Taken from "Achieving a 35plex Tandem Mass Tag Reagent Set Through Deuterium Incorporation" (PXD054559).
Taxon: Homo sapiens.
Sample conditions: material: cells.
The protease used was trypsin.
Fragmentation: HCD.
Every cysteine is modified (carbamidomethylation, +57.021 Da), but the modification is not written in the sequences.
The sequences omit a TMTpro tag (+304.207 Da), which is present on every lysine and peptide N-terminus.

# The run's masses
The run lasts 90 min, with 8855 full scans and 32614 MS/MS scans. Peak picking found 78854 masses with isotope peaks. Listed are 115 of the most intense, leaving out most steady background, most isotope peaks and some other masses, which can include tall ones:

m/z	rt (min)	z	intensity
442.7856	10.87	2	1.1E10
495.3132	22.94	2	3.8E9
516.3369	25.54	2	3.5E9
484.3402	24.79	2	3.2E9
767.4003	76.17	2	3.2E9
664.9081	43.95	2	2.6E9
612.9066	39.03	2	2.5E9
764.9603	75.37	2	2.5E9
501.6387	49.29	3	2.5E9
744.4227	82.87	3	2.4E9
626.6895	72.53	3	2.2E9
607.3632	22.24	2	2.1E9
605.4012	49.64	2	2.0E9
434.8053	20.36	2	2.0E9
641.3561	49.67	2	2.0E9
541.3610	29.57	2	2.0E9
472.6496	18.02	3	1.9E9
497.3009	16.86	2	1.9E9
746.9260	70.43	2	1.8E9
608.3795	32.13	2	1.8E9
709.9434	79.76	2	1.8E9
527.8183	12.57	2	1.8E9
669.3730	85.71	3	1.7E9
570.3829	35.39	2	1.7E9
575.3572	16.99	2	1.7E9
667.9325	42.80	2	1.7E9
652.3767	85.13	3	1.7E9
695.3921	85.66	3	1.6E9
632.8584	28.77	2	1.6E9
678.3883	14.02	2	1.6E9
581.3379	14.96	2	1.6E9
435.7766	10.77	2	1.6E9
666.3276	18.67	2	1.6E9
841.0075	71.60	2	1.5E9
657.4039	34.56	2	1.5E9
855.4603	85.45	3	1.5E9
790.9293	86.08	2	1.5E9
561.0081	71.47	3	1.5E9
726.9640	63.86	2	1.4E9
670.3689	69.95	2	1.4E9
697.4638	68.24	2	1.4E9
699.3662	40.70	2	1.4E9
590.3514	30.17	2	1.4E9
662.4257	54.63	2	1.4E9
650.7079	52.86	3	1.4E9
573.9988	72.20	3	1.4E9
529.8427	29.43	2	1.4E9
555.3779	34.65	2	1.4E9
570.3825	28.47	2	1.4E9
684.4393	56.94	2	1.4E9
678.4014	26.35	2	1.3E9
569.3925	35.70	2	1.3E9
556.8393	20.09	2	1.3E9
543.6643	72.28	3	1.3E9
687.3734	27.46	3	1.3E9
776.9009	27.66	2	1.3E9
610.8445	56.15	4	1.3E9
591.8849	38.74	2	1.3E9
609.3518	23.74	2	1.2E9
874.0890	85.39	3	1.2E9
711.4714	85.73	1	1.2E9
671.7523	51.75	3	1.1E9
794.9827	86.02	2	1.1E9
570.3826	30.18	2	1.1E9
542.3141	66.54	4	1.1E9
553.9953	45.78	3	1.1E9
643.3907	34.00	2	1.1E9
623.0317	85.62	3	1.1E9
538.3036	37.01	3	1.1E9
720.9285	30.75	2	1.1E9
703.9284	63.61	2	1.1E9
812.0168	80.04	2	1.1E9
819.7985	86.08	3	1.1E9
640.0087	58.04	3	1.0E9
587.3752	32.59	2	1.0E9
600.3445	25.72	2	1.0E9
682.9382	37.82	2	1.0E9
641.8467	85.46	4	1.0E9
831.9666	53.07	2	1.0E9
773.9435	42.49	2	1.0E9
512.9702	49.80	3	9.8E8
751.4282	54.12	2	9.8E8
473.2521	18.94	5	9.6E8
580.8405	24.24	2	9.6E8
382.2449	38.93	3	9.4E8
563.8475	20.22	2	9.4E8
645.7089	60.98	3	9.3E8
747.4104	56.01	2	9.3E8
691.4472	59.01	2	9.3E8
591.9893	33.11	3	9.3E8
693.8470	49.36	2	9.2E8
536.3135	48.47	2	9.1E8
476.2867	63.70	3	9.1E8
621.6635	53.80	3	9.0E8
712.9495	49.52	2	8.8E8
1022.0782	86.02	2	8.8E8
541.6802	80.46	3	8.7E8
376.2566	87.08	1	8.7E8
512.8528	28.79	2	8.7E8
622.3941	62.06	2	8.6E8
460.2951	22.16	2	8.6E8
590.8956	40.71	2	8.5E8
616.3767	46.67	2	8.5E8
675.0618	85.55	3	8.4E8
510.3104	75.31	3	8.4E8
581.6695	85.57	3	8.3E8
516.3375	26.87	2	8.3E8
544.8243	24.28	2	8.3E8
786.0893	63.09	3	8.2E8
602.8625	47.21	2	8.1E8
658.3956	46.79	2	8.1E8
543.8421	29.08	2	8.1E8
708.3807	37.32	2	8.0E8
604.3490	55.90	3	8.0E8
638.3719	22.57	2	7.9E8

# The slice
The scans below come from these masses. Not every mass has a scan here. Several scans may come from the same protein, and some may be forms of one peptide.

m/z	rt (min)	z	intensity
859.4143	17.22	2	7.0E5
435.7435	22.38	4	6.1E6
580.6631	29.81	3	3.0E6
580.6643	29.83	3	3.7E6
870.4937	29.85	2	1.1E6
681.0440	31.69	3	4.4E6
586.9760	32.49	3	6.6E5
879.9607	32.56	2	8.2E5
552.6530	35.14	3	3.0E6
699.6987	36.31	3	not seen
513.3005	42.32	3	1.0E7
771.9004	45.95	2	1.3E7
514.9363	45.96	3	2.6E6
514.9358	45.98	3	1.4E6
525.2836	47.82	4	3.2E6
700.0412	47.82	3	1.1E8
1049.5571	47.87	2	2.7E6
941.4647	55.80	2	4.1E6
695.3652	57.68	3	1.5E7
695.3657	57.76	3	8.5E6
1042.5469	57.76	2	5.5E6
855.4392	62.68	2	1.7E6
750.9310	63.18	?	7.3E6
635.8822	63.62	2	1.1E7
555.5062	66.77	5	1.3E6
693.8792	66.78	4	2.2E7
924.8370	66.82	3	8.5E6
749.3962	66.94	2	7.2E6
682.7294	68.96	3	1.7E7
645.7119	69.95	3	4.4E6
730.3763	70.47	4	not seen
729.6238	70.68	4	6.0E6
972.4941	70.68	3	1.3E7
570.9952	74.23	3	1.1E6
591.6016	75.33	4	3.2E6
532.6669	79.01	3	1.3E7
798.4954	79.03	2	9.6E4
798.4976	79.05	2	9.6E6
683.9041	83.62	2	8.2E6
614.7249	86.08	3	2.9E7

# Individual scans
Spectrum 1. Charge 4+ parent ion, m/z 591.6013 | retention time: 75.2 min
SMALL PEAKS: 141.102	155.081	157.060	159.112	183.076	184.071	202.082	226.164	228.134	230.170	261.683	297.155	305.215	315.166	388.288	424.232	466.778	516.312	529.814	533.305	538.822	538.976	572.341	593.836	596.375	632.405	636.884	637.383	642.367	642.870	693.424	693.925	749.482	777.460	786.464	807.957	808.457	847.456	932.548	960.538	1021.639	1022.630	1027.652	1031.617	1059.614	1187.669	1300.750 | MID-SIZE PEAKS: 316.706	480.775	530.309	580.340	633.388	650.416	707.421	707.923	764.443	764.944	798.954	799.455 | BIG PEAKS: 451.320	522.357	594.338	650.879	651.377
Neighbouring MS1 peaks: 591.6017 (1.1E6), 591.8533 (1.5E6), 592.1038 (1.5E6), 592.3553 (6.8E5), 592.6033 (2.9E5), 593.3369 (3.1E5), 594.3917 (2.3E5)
Ion assignments:
int(NS-H2O)	184.071
int(NS)	202.082
y1++	226.164
int(VQ)	228.134
y2++	261.683
int(LNS-H2O)	297.155
intact tag	305.215
int(LNS)	315.166
b4++	424.232
y1	451.320
y6-H2O++	466.778
b5++	480.775
y2	522.357
b6++	530.309
b2-H2O	572.341
b7++	594.338
y3-H2O	632.405
y3-NH3	633.388
b8-NH3++	642.367
b8-NH3++ M+1	642.870
y3	650.416
b8++	650.879
b8++ M+1	651.377
y10-H2O++	693.424
y10-H2O++ M+1	693.925
b9++	707.421
b9++ M+1	707.923
y4	749.482
b10++	764.443
b10++ M+1	764.944
b11-H2O++	798.954
b11-H2O++ M+1	799.455
b11++	807.957
b11++ M+1	808.457
b4	847.456
y6-H2O	932.548
b5	960.538
a6	1031.617
b6	1059.614
b7	1187.669
b8	1300.750
Candidate: REEQIVQLLNSVQAK [secure]
From: ATP-dependent DNA/RNA helicase DHX36 (DHX36, Q9H2U1)

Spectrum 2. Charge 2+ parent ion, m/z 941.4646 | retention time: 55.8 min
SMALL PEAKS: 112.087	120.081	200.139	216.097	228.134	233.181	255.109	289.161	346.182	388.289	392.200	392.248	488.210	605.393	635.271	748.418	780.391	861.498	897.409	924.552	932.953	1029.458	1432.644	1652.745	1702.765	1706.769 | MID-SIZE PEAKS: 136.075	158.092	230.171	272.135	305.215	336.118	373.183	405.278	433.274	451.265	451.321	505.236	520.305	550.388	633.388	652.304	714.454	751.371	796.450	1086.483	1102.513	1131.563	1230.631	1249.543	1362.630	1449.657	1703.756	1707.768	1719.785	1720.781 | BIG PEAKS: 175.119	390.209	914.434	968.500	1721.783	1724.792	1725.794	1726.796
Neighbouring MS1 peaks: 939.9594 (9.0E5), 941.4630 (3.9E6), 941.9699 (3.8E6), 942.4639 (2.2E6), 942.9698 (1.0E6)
Ion assignments:
Imm-R-NH3	112.087
Imm-F	120.081
Imm-Y	136.075
y1-NH3	158.092
y1	175.119
int(TN)	216.097
y2-NH3	272.135
y2	289.161
intact tag	305.215
int(YGD)	336.118
y3-NH3	373.183
y3	390.209
a1	405.278
b1	433.274
y4-NH3	488.210
y4	505.236
b2	520.305
a3	605.393
b3	633.388
y5-NH3	635.271
y5	652.304
y6	751.371
b4	796.450
y7-NH3	897.409
y7	914.434
p-NH3++	932.953
b6	968.500
y8	1029.458
y9	1086.483
b7	1131.563
b8	1230.631
y10	1249.543
y11	1362.630
y12-NH3	1432.644
y12	1449.657
Candidate: QSLYGDYVFDTNR [secure]
From: Adenomatous polyposis coli protein (APC, P25054)

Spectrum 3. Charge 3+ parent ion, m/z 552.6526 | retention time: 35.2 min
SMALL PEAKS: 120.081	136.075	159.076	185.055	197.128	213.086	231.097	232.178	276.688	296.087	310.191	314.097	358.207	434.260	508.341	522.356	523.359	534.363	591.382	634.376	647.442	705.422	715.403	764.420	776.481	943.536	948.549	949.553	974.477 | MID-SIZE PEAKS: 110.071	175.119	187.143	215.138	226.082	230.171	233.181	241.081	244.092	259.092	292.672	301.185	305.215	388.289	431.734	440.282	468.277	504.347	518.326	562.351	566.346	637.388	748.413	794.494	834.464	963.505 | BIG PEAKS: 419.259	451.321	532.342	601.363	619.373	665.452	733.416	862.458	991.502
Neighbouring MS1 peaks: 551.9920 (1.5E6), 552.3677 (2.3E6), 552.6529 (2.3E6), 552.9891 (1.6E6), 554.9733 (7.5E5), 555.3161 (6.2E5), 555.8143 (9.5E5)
Ion assignments:
int(LT-CO)	187.143
int(LT-H2O)	197.128
int(LT)	215.138
int(NE-H2O)	226.082
int(EE-CO)	231.097
int(EE-H2O)	241.081
int(NE)	244.092
int(EE)	259.092
y2++	276.688
intact tag	305.215
b1	419.259
y1	451.321
a2	504.347
b2	532.342
y2-H2O	534.363
a3	591.382
b3-H2O	601.363
b3	619.373
y3-H2O	647.442
y3	665.452
a4	705.422
b4-H2O	715.403
b4	733.416
y4-H2O	776.481
y4	794.494
a5	834.464
b5	862.458
a6	963.505
b6-NH3	974.477
b6	991.502
Candidate: NLSNEELTK [secure]
From: F-BAR domain only protein 2 (FCHO2, Q0JRZ9)

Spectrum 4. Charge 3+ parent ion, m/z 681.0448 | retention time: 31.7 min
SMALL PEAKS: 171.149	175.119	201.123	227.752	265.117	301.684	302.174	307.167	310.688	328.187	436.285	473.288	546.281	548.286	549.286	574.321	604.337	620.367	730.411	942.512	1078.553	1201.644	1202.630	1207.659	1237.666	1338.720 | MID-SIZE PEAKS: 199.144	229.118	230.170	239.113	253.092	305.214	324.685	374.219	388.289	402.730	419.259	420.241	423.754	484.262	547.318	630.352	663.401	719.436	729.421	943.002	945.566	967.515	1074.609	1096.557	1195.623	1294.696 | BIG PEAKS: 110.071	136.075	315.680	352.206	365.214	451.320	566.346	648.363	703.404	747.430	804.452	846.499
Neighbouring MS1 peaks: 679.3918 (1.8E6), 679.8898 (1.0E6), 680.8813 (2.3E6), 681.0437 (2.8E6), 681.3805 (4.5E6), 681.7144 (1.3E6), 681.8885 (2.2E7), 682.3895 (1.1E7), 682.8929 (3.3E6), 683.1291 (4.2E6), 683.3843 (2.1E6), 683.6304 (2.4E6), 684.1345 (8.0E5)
Ion assignments:
Imm-H	110.071
Imm-Y	136.075
int(VV-CO)	171.149
int(VV)	199.144
int(TV)	201.123
int(VE)	229.118
int(TH)	239.113
int(HD)	253.092
int(YT)	265.117
intact tag	305.214
int(VVE)	328.187
y3++	352.206
y4++	402.730
b1	419.259
y1	451.320
y5++	484.262
b2	547.318
y2	566.346
a3	620.367
b3-H2O	630.352
b3	648.363
y3	703.404
a4	719.436
b4-H2O	729.421
b4-NH3	730.411
b4	747.430
y4	804.452
b5	846.499
b6	945.566
y5	967.515
b7	1074.609
y6-H2O	1078.553
y6	1096.557
y7	1195.623
b8	1237.666
y8	1294.696
b9	1338.720
Candidate: NQTVVVEYTHDK [secure]
From: E3 ubiquitin-protein ligase pellino homolog 2 (PELI2, Q9HAT8)

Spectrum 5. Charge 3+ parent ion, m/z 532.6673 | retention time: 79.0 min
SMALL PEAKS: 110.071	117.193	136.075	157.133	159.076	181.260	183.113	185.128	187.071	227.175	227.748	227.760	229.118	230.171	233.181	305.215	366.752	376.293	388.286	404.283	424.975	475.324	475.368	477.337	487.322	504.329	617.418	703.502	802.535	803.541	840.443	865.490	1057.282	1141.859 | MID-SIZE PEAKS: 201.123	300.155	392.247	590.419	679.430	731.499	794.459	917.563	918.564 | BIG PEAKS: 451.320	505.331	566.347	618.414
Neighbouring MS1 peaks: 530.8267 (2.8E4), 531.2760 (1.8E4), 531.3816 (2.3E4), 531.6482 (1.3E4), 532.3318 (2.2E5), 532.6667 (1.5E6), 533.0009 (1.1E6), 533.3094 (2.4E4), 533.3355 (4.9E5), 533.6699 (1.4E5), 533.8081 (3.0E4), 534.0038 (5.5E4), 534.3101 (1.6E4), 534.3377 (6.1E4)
Ion assignments:
int(LA-CO)	157.133
int(AD-CO)	159.076
int(LA)	185.128
int(AD)	187.071
int(DL-CO)	201.123
int(LL)	227.175
int(DL)	229.118
int(LAD)	300.155
intact tag	305.215
b1	392.247
y1	451.320
a2	477.337
b2-H2O	487.322
b2	505.331
y2	566.347
a3	590.419
b3	618.414
y3	679.430
a4	703.502
b4	731.499
y4	794.459
b5	802.535
y5	865.490
b6	917.563
Candidate: SLLLADLDK [secure]
From: Adenomatous polyposis coli protein (APC, P25054)

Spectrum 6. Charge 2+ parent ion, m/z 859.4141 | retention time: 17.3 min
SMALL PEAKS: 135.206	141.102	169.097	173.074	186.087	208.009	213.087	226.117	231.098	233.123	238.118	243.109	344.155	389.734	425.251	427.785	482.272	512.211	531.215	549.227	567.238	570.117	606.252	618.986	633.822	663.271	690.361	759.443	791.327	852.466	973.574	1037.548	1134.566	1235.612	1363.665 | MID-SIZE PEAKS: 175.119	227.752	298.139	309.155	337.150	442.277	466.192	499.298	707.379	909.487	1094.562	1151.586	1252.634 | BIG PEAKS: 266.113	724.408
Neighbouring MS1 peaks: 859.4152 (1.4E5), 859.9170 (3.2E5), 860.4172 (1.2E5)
Ion assignments: no ion series assigned
Candidate: unknown

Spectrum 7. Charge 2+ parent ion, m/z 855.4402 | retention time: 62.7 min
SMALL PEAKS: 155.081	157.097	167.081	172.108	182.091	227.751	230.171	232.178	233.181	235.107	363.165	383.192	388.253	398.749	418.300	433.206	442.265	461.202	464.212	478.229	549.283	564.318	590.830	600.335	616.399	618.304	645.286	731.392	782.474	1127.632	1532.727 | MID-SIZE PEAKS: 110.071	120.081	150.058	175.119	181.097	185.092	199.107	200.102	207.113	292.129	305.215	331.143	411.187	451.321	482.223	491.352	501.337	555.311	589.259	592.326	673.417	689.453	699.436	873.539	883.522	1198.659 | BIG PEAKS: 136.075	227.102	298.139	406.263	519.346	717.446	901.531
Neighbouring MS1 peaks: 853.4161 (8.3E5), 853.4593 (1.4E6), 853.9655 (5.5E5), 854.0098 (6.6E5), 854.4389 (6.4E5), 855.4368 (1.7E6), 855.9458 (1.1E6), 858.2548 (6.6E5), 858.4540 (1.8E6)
Ion assignments:
Imm-Y	136.075
y1	150.058
int(PS-CO)	157.097
int(PS-H2O)	167.081
int(QA-CO)	172.108
int(PT-H2O)	181.097
int(PS)	185.092
int(PT)	199.107
int(QA)	200.102
int(AY-CO)	207.113
int(PE)	227.102
int(AY)	235.107
int(YQ)	292.129
int(PEA)	298.139
intact tag	305.215
y3-H2O	331.143
int(AYQ)	363.165
int(PTPS)	383.192
b1	406.263
int(PSPE)	411.187
int(PEAY)	461.202
int(PSPEA)	482.223
a2	491.352
b2-H2O	501.337
b2	519.346
int(PEAYQ)	589.259
b3	616.399
int(PSPEAY)	645.286
a4	689.453
b4-H2O	699.436
b4	717.446
a6	873.539
b6-H2O	883.522
b6	901.531
b8	1127.632
b9	1198.659
Candidate: TLPTPSPEAYQAM [secure]
From: Glutathione S-transferase theta-2B (GSTT2B, P0CG30) (or a close relative)

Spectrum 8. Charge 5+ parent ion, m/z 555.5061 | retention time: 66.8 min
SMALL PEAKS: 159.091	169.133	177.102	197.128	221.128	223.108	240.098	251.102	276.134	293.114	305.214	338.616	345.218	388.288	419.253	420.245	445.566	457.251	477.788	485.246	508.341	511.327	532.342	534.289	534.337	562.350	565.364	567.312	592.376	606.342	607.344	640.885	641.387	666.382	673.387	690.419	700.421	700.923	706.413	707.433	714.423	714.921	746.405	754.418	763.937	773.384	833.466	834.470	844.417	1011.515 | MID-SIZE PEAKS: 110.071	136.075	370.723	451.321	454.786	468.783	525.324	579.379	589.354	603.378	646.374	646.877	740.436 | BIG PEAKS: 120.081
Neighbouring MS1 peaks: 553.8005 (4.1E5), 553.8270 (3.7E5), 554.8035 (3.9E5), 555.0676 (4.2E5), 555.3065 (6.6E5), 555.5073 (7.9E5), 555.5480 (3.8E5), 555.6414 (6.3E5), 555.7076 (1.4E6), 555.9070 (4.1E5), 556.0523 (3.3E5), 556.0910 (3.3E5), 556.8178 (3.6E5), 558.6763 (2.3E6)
Ion assignments:
Imm-H	110.071
Imm-F	120.081
Imm-Y	136.075
int(PV-CO)	169.133
int(PV)	197.128
int(SY-CO)	223.108
int(SY)	251.102
int(FQ)	276.134
int(YE)	293.114
intact tag	305.214
b4++	370.723
b1	419.253
y1	451.321
b6++	468.783
b7++	525.324
b2	532.342
y6-NH3++	534.289
y2-NH3	562.350
y2	579.379
b8++	589.354
b3	603.378
b9++	646.374
b9++ M+1	646.877
y3	707.433
b4	740.436
b11-H2O++	754.418
Candidate: NLAHPVIQNFSYETFQQK as its M+1 isotope [secure]
From: Telomeric repeat-binding factor 2 (TERF2, Q15554)

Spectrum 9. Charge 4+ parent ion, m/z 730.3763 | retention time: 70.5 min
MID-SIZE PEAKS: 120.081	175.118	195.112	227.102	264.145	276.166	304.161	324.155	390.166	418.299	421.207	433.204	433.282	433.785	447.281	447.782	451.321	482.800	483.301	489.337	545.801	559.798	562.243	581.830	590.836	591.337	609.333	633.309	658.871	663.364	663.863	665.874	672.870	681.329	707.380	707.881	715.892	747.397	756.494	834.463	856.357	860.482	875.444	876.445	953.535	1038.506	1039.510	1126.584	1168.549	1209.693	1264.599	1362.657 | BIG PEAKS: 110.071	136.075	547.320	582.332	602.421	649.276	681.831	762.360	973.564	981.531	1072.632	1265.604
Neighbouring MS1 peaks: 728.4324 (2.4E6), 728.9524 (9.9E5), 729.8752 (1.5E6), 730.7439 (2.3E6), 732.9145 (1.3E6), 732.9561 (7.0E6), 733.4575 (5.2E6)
Ion assignments:
Imm-H	110.071
Imm-Y	136.075
y1	175.118
int(PP)	195.112
int(PE)	227.102
y2	304.161
int(PPE)	324.155
int(PEY)	390.166
b1	418.299
int(PPPE)	421.207
y3	433.204
b6++	447.281
b6++ M+1	447.782
b7++	482.800
b7++ M+1	483.301
b2	489.337
b8++	547.320
y4	562.243
b9-H2O++	581.830
b9-H2O++ M+1	582.332
b9++	590.836
b9++ M+1	591.337
b3	602.421
y5	649.276
b10-H2O++	663.364
b10-H2O++ M+1	663.863
y11++	681.329
y11++ M+1	681.831
b5	756.494
y6	762.360
y7	875.444
y7 M+1	876.445
y8	1038.506
y8 M+1	1039.510
y10	1264.599
y10 M+1	1265.604
b22-NH3++	1362.657
Candidate: LALPGHAESYNPPPEYLLSEEER as its M+3 isotope [secure]
From: Ribosome biogenesis protein BOP1 (BOP1, Q14137)

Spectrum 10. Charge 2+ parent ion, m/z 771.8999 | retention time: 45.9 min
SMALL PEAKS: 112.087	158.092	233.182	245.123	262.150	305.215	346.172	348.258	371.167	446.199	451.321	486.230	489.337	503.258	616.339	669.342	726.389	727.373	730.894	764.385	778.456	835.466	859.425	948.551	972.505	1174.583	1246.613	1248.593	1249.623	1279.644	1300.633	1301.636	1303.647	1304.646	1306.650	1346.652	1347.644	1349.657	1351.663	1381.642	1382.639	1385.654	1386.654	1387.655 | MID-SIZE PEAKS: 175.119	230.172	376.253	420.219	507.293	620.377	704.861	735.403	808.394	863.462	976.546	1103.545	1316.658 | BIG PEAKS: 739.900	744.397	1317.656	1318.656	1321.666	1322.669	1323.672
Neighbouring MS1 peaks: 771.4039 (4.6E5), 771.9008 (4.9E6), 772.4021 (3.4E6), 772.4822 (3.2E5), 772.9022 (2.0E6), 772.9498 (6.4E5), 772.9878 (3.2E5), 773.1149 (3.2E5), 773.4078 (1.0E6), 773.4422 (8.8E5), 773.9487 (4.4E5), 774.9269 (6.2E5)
Ion assignments:
Imm-R-NH3	112.087
y1-NH3	158.092
y1	175.119
y2-NH3	245.123
y2	262.150
intact tag	305.215
y3-NH3	346.172
a1	348.258
b1	376.253
y4	420.219
y5-CH4SO	503.258
b2	507.293
y6-CH4SO	616.339
b3	620.377
b4	735.403
p-CH4SO++	739.900
y7-CH4SO	744.397
y7	808.394
a5	835.466
y8-CH4SO	859.425
b5	863.462
a6	948.551
y9-CH4SO	972.505
b6	976.546
y10-CH4SO	1103.545
b10-NH3	1351.663
Candidate: AMLDQLM[+15.9949]GTSR [secure]
From: Putative RNA-binding protein Luc7-like 2 (LUC7L2, Q9Y383)

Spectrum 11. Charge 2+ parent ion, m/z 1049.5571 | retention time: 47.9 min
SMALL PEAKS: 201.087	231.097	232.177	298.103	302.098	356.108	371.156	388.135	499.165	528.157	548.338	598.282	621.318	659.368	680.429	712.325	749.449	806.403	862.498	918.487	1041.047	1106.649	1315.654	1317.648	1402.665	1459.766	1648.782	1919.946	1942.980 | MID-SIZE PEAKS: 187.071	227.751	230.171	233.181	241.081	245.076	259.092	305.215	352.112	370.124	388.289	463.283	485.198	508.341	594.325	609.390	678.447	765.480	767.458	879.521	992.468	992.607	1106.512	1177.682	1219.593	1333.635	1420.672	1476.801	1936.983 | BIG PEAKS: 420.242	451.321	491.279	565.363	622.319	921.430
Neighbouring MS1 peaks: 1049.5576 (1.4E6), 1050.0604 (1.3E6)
Ion assignments:
int(DA)	187.071
intact tag	305.215
int(PSDA)	371.156
b1	420.242
y1	451.321
a2	463.283
int(PSDAN)	485.198
b2	491.279
y2-NH3	548.338
y2	565.363
a3	594.325
int(PSDANL)	598.282
b3	622.319
y3	678.447
y4	765.480
b5	806.403
y5-NH3	862.498
y5	879.521
b6	921.430
b7	992.468
y6	992.607
p-NH3++	1041.047
b8	1106.512
y7	1106.649
y8	1177.682
b9	1219.593
b10	1333.635
b11-H2O	1402.665
b11	1420.672
y11-NH3	1459.766
y11	1476.801
Candidate: DAMPSDANLNSINK [secure]
From: Protein phosphatase 3 catalytic subunit alpha (PPP3CA, Q08209)

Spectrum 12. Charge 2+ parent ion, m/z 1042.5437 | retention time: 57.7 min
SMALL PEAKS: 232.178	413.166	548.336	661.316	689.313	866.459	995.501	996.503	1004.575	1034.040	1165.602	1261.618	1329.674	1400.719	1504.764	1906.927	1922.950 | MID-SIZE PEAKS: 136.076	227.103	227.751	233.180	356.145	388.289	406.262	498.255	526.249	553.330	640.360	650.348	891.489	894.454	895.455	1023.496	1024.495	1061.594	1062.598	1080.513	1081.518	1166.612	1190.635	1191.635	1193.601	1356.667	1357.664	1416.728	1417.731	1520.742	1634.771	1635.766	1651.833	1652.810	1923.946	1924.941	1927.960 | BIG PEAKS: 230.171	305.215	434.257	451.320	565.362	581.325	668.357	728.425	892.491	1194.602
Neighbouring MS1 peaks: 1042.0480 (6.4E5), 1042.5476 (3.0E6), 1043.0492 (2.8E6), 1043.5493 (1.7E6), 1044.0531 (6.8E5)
Ion assignments:
Imm-Y	136.076
int(PE)	227.103
intact tag	305.215
int(PEE)	356.145
a1	406.262
int(PEEG)	413.166
b1	434.257
y1	451.320
int(PEEGL)	526.249
y2-NH3	548.336
a2	553.330
y2	565.362
b2	581.325
a3	640.360
b3-H2O	650.348
b3	668.357
int(PEEGLY)	689.313
y3	728.425
a5	866.459
y4	891.489
y4 M+1	892.491
b5	894.454
b5 M+1	895.455
a6	995.501
a6 M+1	996.503
y5	1004.575
b6	1023.496
b6 M+1	1024.495
p-NH3++	1034.040
y6	1061.594
b7	1080.513
b7 M+1	1081.518
a8	1165.602
y7	1190.635
y7 M+1	1191.635
b8	1193.601
b9	1356.667
y9	1416.728
Candidate: EFSPEEGLYYNK [secure]
From: Erythroid differentiation-related factor 1 (EDRF1, Q3B7T1)

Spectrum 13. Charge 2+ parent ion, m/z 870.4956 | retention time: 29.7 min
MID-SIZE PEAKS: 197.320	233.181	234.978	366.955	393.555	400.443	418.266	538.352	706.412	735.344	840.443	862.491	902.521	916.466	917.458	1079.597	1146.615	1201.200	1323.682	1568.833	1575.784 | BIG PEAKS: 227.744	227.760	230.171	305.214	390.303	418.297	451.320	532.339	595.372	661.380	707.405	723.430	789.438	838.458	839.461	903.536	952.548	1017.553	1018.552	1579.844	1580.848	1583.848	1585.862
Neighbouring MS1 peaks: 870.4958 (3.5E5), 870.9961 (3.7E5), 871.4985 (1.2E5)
Ion assignments:
intact tag	305.214
a1	390.303
b1	418.297
y1	451.320
b2	532.339
y2	538.352
y3	595.372
b3	661.380
y4-NH3	706.412
y4	723.430
b4	789.438
y5	838.458
b5	902.521
b6	1017.553
y7	1079.597
Candidate: INEQIDQGSK [secure]
From: Microtubule-actin cross-linking factor 1, isoforms 6/7 (MACF1, O94854)

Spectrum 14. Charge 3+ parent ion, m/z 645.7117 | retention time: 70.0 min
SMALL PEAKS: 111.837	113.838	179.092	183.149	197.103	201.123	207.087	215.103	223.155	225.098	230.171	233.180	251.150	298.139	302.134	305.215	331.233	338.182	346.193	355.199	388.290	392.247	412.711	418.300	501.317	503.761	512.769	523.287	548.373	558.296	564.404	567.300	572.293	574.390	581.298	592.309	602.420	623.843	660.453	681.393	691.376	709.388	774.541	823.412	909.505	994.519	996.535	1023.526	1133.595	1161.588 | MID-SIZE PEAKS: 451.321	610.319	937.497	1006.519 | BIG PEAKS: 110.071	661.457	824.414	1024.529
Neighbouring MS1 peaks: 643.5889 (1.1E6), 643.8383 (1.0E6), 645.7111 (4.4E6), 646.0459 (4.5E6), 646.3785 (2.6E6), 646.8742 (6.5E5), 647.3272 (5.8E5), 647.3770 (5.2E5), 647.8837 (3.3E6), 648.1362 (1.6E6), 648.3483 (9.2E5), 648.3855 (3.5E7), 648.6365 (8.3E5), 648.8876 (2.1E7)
Ion assignments:
Imm-H	110.071
int(SH-CO)	197.103
int(LS)	201.123
int(SH-H2O)	207.087
int(VD)	215.103
int(HI-CO)	223.155
int(SH)	225.098
int(HI)	251.150
int(SVD)	302.134
intact tag	305.215
y3++	331.233
int(LSH)	338.182
b1	392.247
y1	451.321
b2	523.287
y2	564.404
b8-H2O++	572.293
b8++	581.298
b3-H2O	592.309
b3	610.319
y3	661.457
a4	681.393
b4-H2O	691.376
b4	709.388
y4	774.541
b5	824.414
a6	909.505
b6	937.497
a7	996.535
b7-H2O	1006.519
b7	1024.529
a8	1133.595
b8	1161.588
Candidate: SMSVDLSHIPLK [secure]
From: Bridge-like lipid transfer protein family member 3B (BLTP3B, A0JNW5)

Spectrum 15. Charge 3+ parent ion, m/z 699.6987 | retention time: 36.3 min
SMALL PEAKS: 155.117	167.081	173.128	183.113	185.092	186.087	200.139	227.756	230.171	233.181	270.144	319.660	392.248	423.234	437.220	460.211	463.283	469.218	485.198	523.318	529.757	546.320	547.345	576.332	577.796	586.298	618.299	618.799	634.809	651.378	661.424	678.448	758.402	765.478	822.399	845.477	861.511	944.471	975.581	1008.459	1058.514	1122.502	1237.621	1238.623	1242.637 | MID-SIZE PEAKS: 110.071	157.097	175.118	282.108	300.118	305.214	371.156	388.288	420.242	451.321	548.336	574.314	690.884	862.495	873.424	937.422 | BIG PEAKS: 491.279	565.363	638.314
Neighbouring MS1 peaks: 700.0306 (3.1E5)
Relative to scan 11, this peptide measures about 1.03 Da lighter. The peaks in common include that scan's b1, b2, y1, y2, y3 and y4.
Ion assignments:
int(PS-CO)	157.097
int(PS-H2O)	167.081
int(PS)	185.092
int(AN)	186.087
int(PSD-H2O)	282.108
int(PSD)	300.118
intact tag	305.214
int(PSDA)	371.156
a1	392.248
b1	420.242
y5-NH3++	423.234
y1	451.321
a2	463.283
int(PSDAN)	485.198
b2	491.279
y2-NH3	548.336
y2	565.363
b3-CH4SO	574.314
b3	638.314
y3-NH3	661.424
y3	678.448
b5-CH4SO	758.402
y4	765.478
b5	822.399
y5-NH3	845.477
y5	862.495
b6-CH4SO	873.424
b6	937.422
y6	975.581
b7	1008.459
b8-CH4SO	1058.514
b8	1122.502
Candidate: DAM[+15.9949]PSDANLN[-17.0265]SINK [favoured]
From: Protein phosphatase 3 catalytic subunit alpha (PPP3CA, Q08209), if the peptide is right

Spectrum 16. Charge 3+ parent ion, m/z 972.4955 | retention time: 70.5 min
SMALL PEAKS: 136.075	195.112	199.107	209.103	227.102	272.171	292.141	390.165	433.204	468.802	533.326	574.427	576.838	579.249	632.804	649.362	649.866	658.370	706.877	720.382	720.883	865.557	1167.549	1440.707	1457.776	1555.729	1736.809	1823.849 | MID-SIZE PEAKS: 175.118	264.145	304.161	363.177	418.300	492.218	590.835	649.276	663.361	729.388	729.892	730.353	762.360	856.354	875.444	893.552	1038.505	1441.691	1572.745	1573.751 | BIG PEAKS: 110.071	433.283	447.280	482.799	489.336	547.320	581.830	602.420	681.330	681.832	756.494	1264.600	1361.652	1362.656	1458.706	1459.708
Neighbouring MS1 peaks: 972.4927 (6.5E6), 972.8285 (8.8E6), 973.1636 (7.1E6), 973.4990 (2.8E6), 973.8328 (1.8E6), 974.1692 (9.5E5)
Ion assignments:
Imm-H	110.071
Imm-Y	136.075
y1	175.118
int(PP)	195.112
int(PE-CO)	199.107
int(HA)	209.103
int(PE)	227.102
int(PGH)	292.141
y2	304.161
int(PGHA)	363.177
int(PEY)	390.165
b1	418.300
y3	433.204
b6++	447.280
b7++	482.799
b2	489.336
int(PGHAE)	492.218
b8++	547.320
a3	574.427
int(PGHAES)	579.249
b9-H2O++	581.830
b9++	590.835
b3	602.420
y10++	632.804
y5	649.276
b10-H2O++	663.361
y11++	681.330
y11++ M+1	681.832
b11-H2O++	720.382
b11-NH3++	720.883
b11++	729.388
b11++ M+1	729.892
b5	756.494
y6	762.360
a6	865.557
y7	875.444
b6	893.552
y8	1038.505
y9	1167.549
y10	1264.600
y11	1361.652
b22-NH3++	1362.656
y12-H2O	1440.707
y12-NH3	1441.691
b11	1457.776
y12	1458.706
y12 M+1	1459.708
y13-NH3	1555.729
y13	1572.745
y13 M+1	1573.751
Candidate: LALPGHAESYNPPPEYLLSEEER [secure]
From: Ribosome biogenesis protein BOP1 (BOP1, Q14137)

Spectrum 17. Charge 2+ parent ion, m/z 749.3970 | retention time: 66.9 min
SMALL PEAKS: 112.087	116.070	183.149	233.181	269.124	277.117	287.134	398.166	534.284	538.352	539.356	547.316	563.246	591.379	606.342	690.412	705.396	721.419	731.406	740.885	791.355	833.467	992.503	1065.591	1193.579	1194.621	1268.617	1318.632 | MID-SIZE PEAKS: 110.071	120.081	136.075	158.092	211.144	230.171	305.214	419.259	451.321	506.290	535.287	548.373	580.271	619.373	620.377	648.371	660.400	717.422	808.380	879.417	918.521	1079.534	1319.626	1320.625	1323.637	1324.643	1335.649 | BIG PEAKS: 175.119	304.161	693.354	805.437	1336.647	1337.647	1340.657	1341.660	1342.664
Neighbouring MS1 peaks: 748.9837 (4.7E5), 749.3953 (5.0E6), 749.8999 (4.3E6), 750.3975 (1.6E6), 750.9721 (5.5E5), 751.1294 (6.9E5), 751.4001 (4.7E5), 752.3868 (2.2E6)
Ion assignments:
Imm-R-NH3	112.087
Imm-F	120.081
y1-NH3	158.092
y1	175.119
int(FE)	277.117
y2-NH3	287.134
y2	304.161
intact tag	305.214
b1	419.259
b2	506.290
y4-NH3	563.246
y4	580.271
a3	591.379
b3	619.373
b4	690.412
y5	693.354
p-NH3++	740.885
y6-NH3	791.355
b5	805.437
y6	808.380
y7	879.417
b6	918.521
y8	992.503
b7	1065.591
y9	1079.534
b8	1194.621
Candidate: NSLADIFEER [secure]
From: Microtubule-actin cross-linking factor 1, isoforms 6/7 (MACF1, O94854)

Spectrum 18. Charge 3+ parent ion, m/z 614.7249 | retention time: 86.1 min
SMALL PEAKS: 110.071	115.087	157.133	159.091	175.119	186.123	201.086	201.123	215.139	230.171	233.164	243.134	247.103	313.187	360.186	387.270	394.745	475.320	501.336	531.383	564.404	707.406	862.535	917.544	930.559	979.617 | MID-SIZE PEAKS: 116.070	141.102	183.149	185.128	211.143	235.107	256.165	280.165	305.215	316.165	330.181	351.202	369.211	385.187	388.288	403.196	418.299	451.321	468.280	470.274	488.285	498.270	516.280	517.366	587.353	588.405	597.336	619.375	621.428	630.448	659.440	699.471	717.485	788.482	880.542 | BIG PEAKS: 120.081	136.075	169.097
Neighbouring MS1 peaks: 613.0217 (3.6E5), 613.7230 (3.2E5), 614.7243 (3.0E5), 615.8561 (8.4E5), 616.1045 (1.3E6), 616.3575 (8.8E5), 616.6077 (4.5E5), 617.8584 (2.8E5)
Ion assignments:
Imm-Y	136.075
intact tag	305.215
b1	418.299
y1	451.321
b2	517.366
y2	564.404
y3	621.428
b3	630.448
b4-H2O	699.471
b4	717.485
b5-H2O	862.535
b5	880.542
b6	979.617
Candidate: LVLSYVLEGLK [secure]
From: Erythroid differentiation-related factor 1 (EDRF1, Q3B7T1)

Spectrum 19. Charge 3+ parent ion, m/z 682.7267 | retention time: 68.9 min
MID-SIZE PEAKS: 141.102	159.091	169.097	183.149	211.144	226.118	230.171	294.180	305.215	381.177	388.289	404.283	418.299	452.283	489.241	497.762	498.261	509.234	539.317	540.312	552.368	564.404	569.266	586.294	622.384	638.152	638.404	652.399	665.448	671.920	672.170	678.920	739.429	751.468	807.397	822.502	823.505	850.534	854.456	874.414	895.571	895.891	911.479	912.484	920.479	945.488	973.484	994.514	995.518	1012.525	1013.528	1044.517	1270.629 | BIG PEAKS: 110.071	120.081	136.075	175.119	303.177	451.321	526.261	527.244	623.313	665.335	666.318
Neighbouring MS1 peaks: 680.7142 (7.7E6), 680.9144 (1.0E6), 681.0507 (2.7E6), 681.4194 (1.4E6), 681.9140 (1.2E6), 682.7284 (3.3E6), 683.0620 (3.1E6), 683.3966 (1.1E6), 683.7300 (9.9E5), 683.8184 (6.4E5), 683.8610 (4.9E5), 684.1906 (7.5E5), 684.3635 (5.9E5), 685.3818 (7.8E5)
Ion assignments:
Imm-F	120.081
intact tag	305.215
y1	451.321
b1	452.283
b2	539.317
y2	552.368
b3	652.399
b4	739.429
y4	751.468
y5	822.502
b5	854.456
b6	911.479
b7-H2O	994.514
b7-H2O M+1	995.518
b7	1012.525
b7 M+1	1013.528
Candidate: FSLSDGTLVAAQTK [secure]
From: Nuclear receptor coactivator 2 (NCOA2, Q15596)

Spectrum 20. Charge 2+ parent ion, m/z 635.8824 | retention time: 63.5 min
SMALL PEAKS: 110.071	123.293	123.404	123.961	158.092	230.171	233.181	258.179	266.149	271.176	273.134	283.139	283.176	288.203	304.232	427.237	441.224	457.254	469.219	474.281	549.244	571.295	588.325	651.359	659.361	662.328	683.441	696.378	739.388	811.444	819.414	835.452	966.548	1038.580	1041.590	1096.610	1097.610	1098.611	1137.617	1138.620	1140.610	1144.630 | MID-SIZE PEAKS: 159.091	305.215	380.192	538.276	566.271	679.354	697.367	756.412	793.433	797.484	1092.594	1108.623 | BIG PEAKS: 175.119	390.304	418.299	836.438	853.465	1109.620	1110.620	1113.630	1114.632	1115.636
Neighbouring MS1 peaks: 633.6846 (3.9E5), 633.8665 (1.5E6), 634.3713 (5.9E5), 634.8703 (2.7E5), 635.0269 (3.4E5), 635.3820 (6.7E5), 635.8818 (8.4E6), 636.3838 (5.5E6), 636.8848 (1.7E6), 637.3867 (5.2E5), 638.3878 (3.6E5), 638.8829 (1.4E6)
Ion assignments:
y1-NH3	158.092
Imm-W	159.091
y1	175.119
int(PPA)	266.149
y2-NH3	271.176
int(PAN)	283.139
y2	288.203
intact tag	305.215
int(PPAN)	380.192
a1	390.304
b1	418.299
y7++	427.237
y3-NH3	457.254
int(PANW)	469.219
y3	474.281
int(PPANW)	566.271
y4-NH3	571.295
y4	588.325
y5	659.361
int(PPANWL)	679.354
b4	683.441
y6-NH3	739.388
y6	756.412
b5	797.484
y7-NH3	836.438
y7	853.465
Candidate: LPPANWLR [secure]
From: Erythroid differentiation-related factor 1 (EDRF1, Q3B7T1)

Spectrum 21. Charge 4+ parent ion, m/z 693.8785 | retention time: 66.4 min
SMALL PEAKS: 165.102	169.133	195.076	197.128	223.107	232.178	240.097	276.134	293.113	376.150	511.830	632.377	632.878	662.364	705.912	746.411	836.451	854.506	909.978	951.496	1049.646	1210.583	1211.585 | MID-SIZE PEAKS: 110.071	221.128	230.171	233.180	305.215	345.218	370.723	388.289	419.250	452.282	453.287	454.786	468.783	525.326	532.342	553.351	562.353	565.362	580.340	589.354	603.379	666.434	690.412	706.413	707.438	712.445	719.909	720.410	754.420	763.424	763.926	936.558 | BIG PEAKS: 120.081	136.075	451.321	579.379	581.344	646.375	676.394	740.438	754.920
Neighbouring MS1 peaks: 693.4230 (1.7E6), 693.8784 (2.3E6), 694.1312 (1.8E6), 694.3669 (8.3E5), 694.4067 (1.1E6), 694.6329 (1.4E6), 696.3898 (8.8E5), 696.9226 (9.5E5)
Ion assignments:
Imm-H	110.071
Imm-F	120.081
Imm-Y	136.075
int(PV-CO)	169.133
int(PV)	197.128
int(FQ)	276.134
int(YE)	293.113
intact tag	305.215
b4++	370.723
y1	451.321
b6++	468.783
b7++	525.326
b2	532.342
y2-NH3	562.353
y2	579.379
b8++	589.354
b3	603.379
b9++	646.375
y3-NH3	690.412
y3	707.438
a4	712.445
b10++	719.909
b10++ M+1	720.410
b4	740.438
b11-H2O++	754.420
b11-NH3++	754.920
b11++	763.424
b11++ M+1	763.926
b12-NH3++	836.451
y4	854.506
y12-H2O++	909.978
b6	936.558
b14-NH3++	951.496
b7	1049.646
Candidate: NLAHPVIQNFSYETFQQK [secure]
From: Telomeric repeat-binding factor 2 (TERF2, Q15554)

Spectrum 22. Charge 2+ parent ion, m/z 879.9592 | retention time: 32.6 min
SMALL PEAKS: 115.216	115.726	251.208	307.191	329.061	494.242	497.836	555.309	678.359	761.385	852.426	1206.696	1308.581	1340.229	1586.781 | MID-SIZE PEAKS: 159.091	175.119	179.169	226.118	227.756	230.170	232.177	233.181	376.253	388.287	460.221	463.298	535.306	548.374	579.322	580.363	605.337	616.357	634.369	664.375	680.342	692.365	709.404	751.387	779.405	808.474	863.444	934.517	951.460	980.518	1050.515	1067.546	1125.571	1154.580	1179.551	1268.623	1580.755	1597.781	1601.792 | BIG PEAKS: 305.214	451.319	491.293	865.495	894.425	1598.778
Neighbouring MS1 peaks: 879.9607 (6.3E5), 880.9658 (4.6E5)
Ion assignments:
Imm-W	159.091
intact tag	305.214
y1	451.319
a1	463.298
b1	491.293
y2	580.363
b2	605.337
a3	664.375
b3	692.365
y3	709.404
b4-H2O	761.385
b4	779.405
y4	808.474
y5	865.495
b5	894.425
b6	951.460
y6	980.518
b7	1050.515
y7	1067.546
y8	1154.580
b8	1179.551
y9	1268.623
b9	1308.581
Candidate: WNSSN[+0.9840]GVEEK [secure]
From: Telomeric repeat-binding factor 2 (TERF2, Q15554)

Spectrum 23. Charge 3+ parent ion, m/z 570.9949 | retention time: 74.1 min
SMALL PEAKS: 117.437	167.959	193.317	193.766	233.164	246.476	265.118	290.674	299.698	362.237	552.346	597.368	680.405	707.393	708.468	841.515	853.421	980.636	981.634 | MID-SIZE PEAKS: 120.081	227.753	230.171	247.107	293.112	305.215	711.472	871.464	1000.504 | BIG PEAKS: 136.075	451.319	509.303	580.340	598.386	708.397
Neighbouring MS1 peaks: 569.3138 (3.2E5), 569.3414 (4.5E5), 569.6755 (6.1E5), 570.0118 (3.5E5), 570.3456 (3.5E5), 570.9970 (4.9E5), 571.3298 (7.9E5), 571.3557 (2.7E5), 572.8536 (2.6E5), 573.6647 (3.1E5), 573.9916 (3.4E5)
Ion assignments:
Imm-F	120.081
Imm-Y	136.075
int(YE-CO)	265.118
int(YE)	293.112
y2++	299.698
intact tag	305.215
b1	362.237
y1	451.319
b2	509.303
a3	552.346
b3	580.340
y2	598.386
a4	680.405
b4	708.397
y3	711.472
b5	871.464
b6	1000.504
Candidate: GFAQYELFK [secure]
From: Protein zwilch homolog (ZWILCH, Q9H900)

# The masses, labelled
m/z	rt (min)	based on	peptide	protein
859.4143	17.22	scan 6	not assigned	-
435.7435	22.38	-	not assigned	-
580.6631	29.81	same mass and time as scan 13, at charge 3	INEQIDQGSK	MACF1
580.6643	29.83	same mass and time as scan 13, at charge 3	INEQIDQGSK	MACF1
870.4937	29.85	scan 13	INEQIDQGSK	MACF1
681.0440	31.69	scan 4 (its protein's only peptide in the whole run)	NQTVVVEYTHDK	PELI2 (rests on one peptide)
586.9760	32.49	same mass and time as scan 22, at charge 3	WNSSN[+0.9840]GVEEK	TERF2
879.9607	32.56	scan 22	WNSSN[+0.9840]GVEEK	TERF2
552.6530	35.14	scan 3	NLSNEELTK	FCHO2
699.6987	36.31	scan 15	DAM[+15.9949]PSDANLN[-17.0265]SINK (uncertain)	PPP3CA, if the peptide is right
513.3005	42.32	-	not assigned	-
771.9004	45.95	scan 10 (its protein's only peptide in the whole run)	AMLDQLM[+15.9949]GTSR	LUC7L2 (rests on one peptide)
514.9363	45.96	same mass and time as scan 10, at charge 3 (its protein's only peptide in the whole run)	AMLDQLM[+15.9949]GTSR	LUC7L2 (rests on one peptide)
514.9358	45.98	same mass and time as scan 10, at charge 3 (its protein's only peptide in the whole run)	AMLDQLM[+15.9949]GTSR	LUC7L2 (rests on one peptide)
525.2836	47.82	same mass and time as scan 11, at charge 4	DAMPSDANLNSINK	PPP3CA
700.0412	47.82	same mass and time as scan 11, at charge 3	DAMPSDANLNSINK	PPP3CA
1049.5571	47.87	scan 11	DAMPSDANLNSINK	PPP3CA
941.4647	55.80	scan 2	QSLYGDYVFDTNR	APC
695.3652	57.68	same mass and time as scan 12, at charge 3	EFSPEEGLYYNK	EDRF1
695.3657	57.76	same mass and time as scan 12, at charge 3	EFSPEEGLYYNK	EDRF1
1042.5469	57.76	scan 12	EFSPEEGLYYNK	EDRF1
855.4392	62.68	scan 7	TLPTPSPEAYQAM	GSTT2B (or a close relative)
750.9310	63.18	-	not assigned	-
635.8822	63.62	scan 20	LPPANWLR	EDRF1
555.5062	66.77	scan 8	NLAHPVIQNFSYETFQQK as its M+1 isotope	TERF2
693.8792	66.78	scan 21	NLAHPVIQNFSYETFQQK	TERF2
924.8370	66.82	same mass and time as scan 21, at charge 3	NLAHPVIQNFSYETFQQK	TERF2
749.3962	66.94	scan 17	NSLADIFEER	MACF1
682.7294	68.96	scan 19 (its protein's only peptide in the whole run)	FSLSDGTLVAAQTK	NCOA2 (rests on one peptide)
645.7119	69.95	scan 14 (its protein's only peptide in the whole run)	SMSVDLSHIPLK	BLTP3B (rests on one peptide)
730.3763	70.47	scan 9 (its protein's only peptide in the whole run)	LALPGHAESYNPPPEYLLSEEER as its M+3 isotope	BOP1 (rests on one peptide)
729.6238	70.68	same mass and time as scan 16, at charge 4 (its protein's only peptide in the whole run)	LALPGHAESYNPPPEYLLSEEER	BOP1 (rests on one peptide)
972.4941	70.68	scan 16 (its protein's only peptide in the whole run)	LALPGHAESYNPPPEYLLSEEER	BOP1 (rests on one peptide)
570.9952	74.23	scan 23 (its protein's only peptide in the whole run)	GFAQYELFK	ZWILCH (rests on one peptide)
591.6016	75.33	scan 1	REEQIVQLLNSVQAK	DHX36
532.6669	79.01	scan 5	SLLLADLDK	APC
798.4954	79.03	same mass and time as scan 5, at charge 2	SLLLADLDK	APC
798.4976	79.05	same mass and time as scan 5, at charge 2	SLLLADLDK	APC
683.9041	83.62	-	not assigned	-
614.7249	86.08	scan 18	LVLSYVLEGLK	EDRF1

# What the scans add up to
- Scans 2 and 5: 2 peptides of Adenomatous polyposis coli protein (APC, P25054). These scans cover residues 142-150 and 793-805 of its 2843 residues.
- Scans 8, 21 and 22: 2 peptides of Telomeric repeat-binding factor 2 (TERF2, Q15554). These scans cover residues 245-262 and 453-462 of its 542 residues.
- Scans 12, 18 and 20: 3 peptides of Erythroid differentiation-related factor 1 (EDRF1, Q3B7T1). These scans cover residues 75-82, 603-613 and 927-938 of its 1238 residues.
- Scans 13 and 17: 2 peptides of Microtubule-actin cross-linking factor 1, isoforms 6/7 (MACF1, O94854). These scans cover residues 44-53 and 355-364 of its 3515 residues.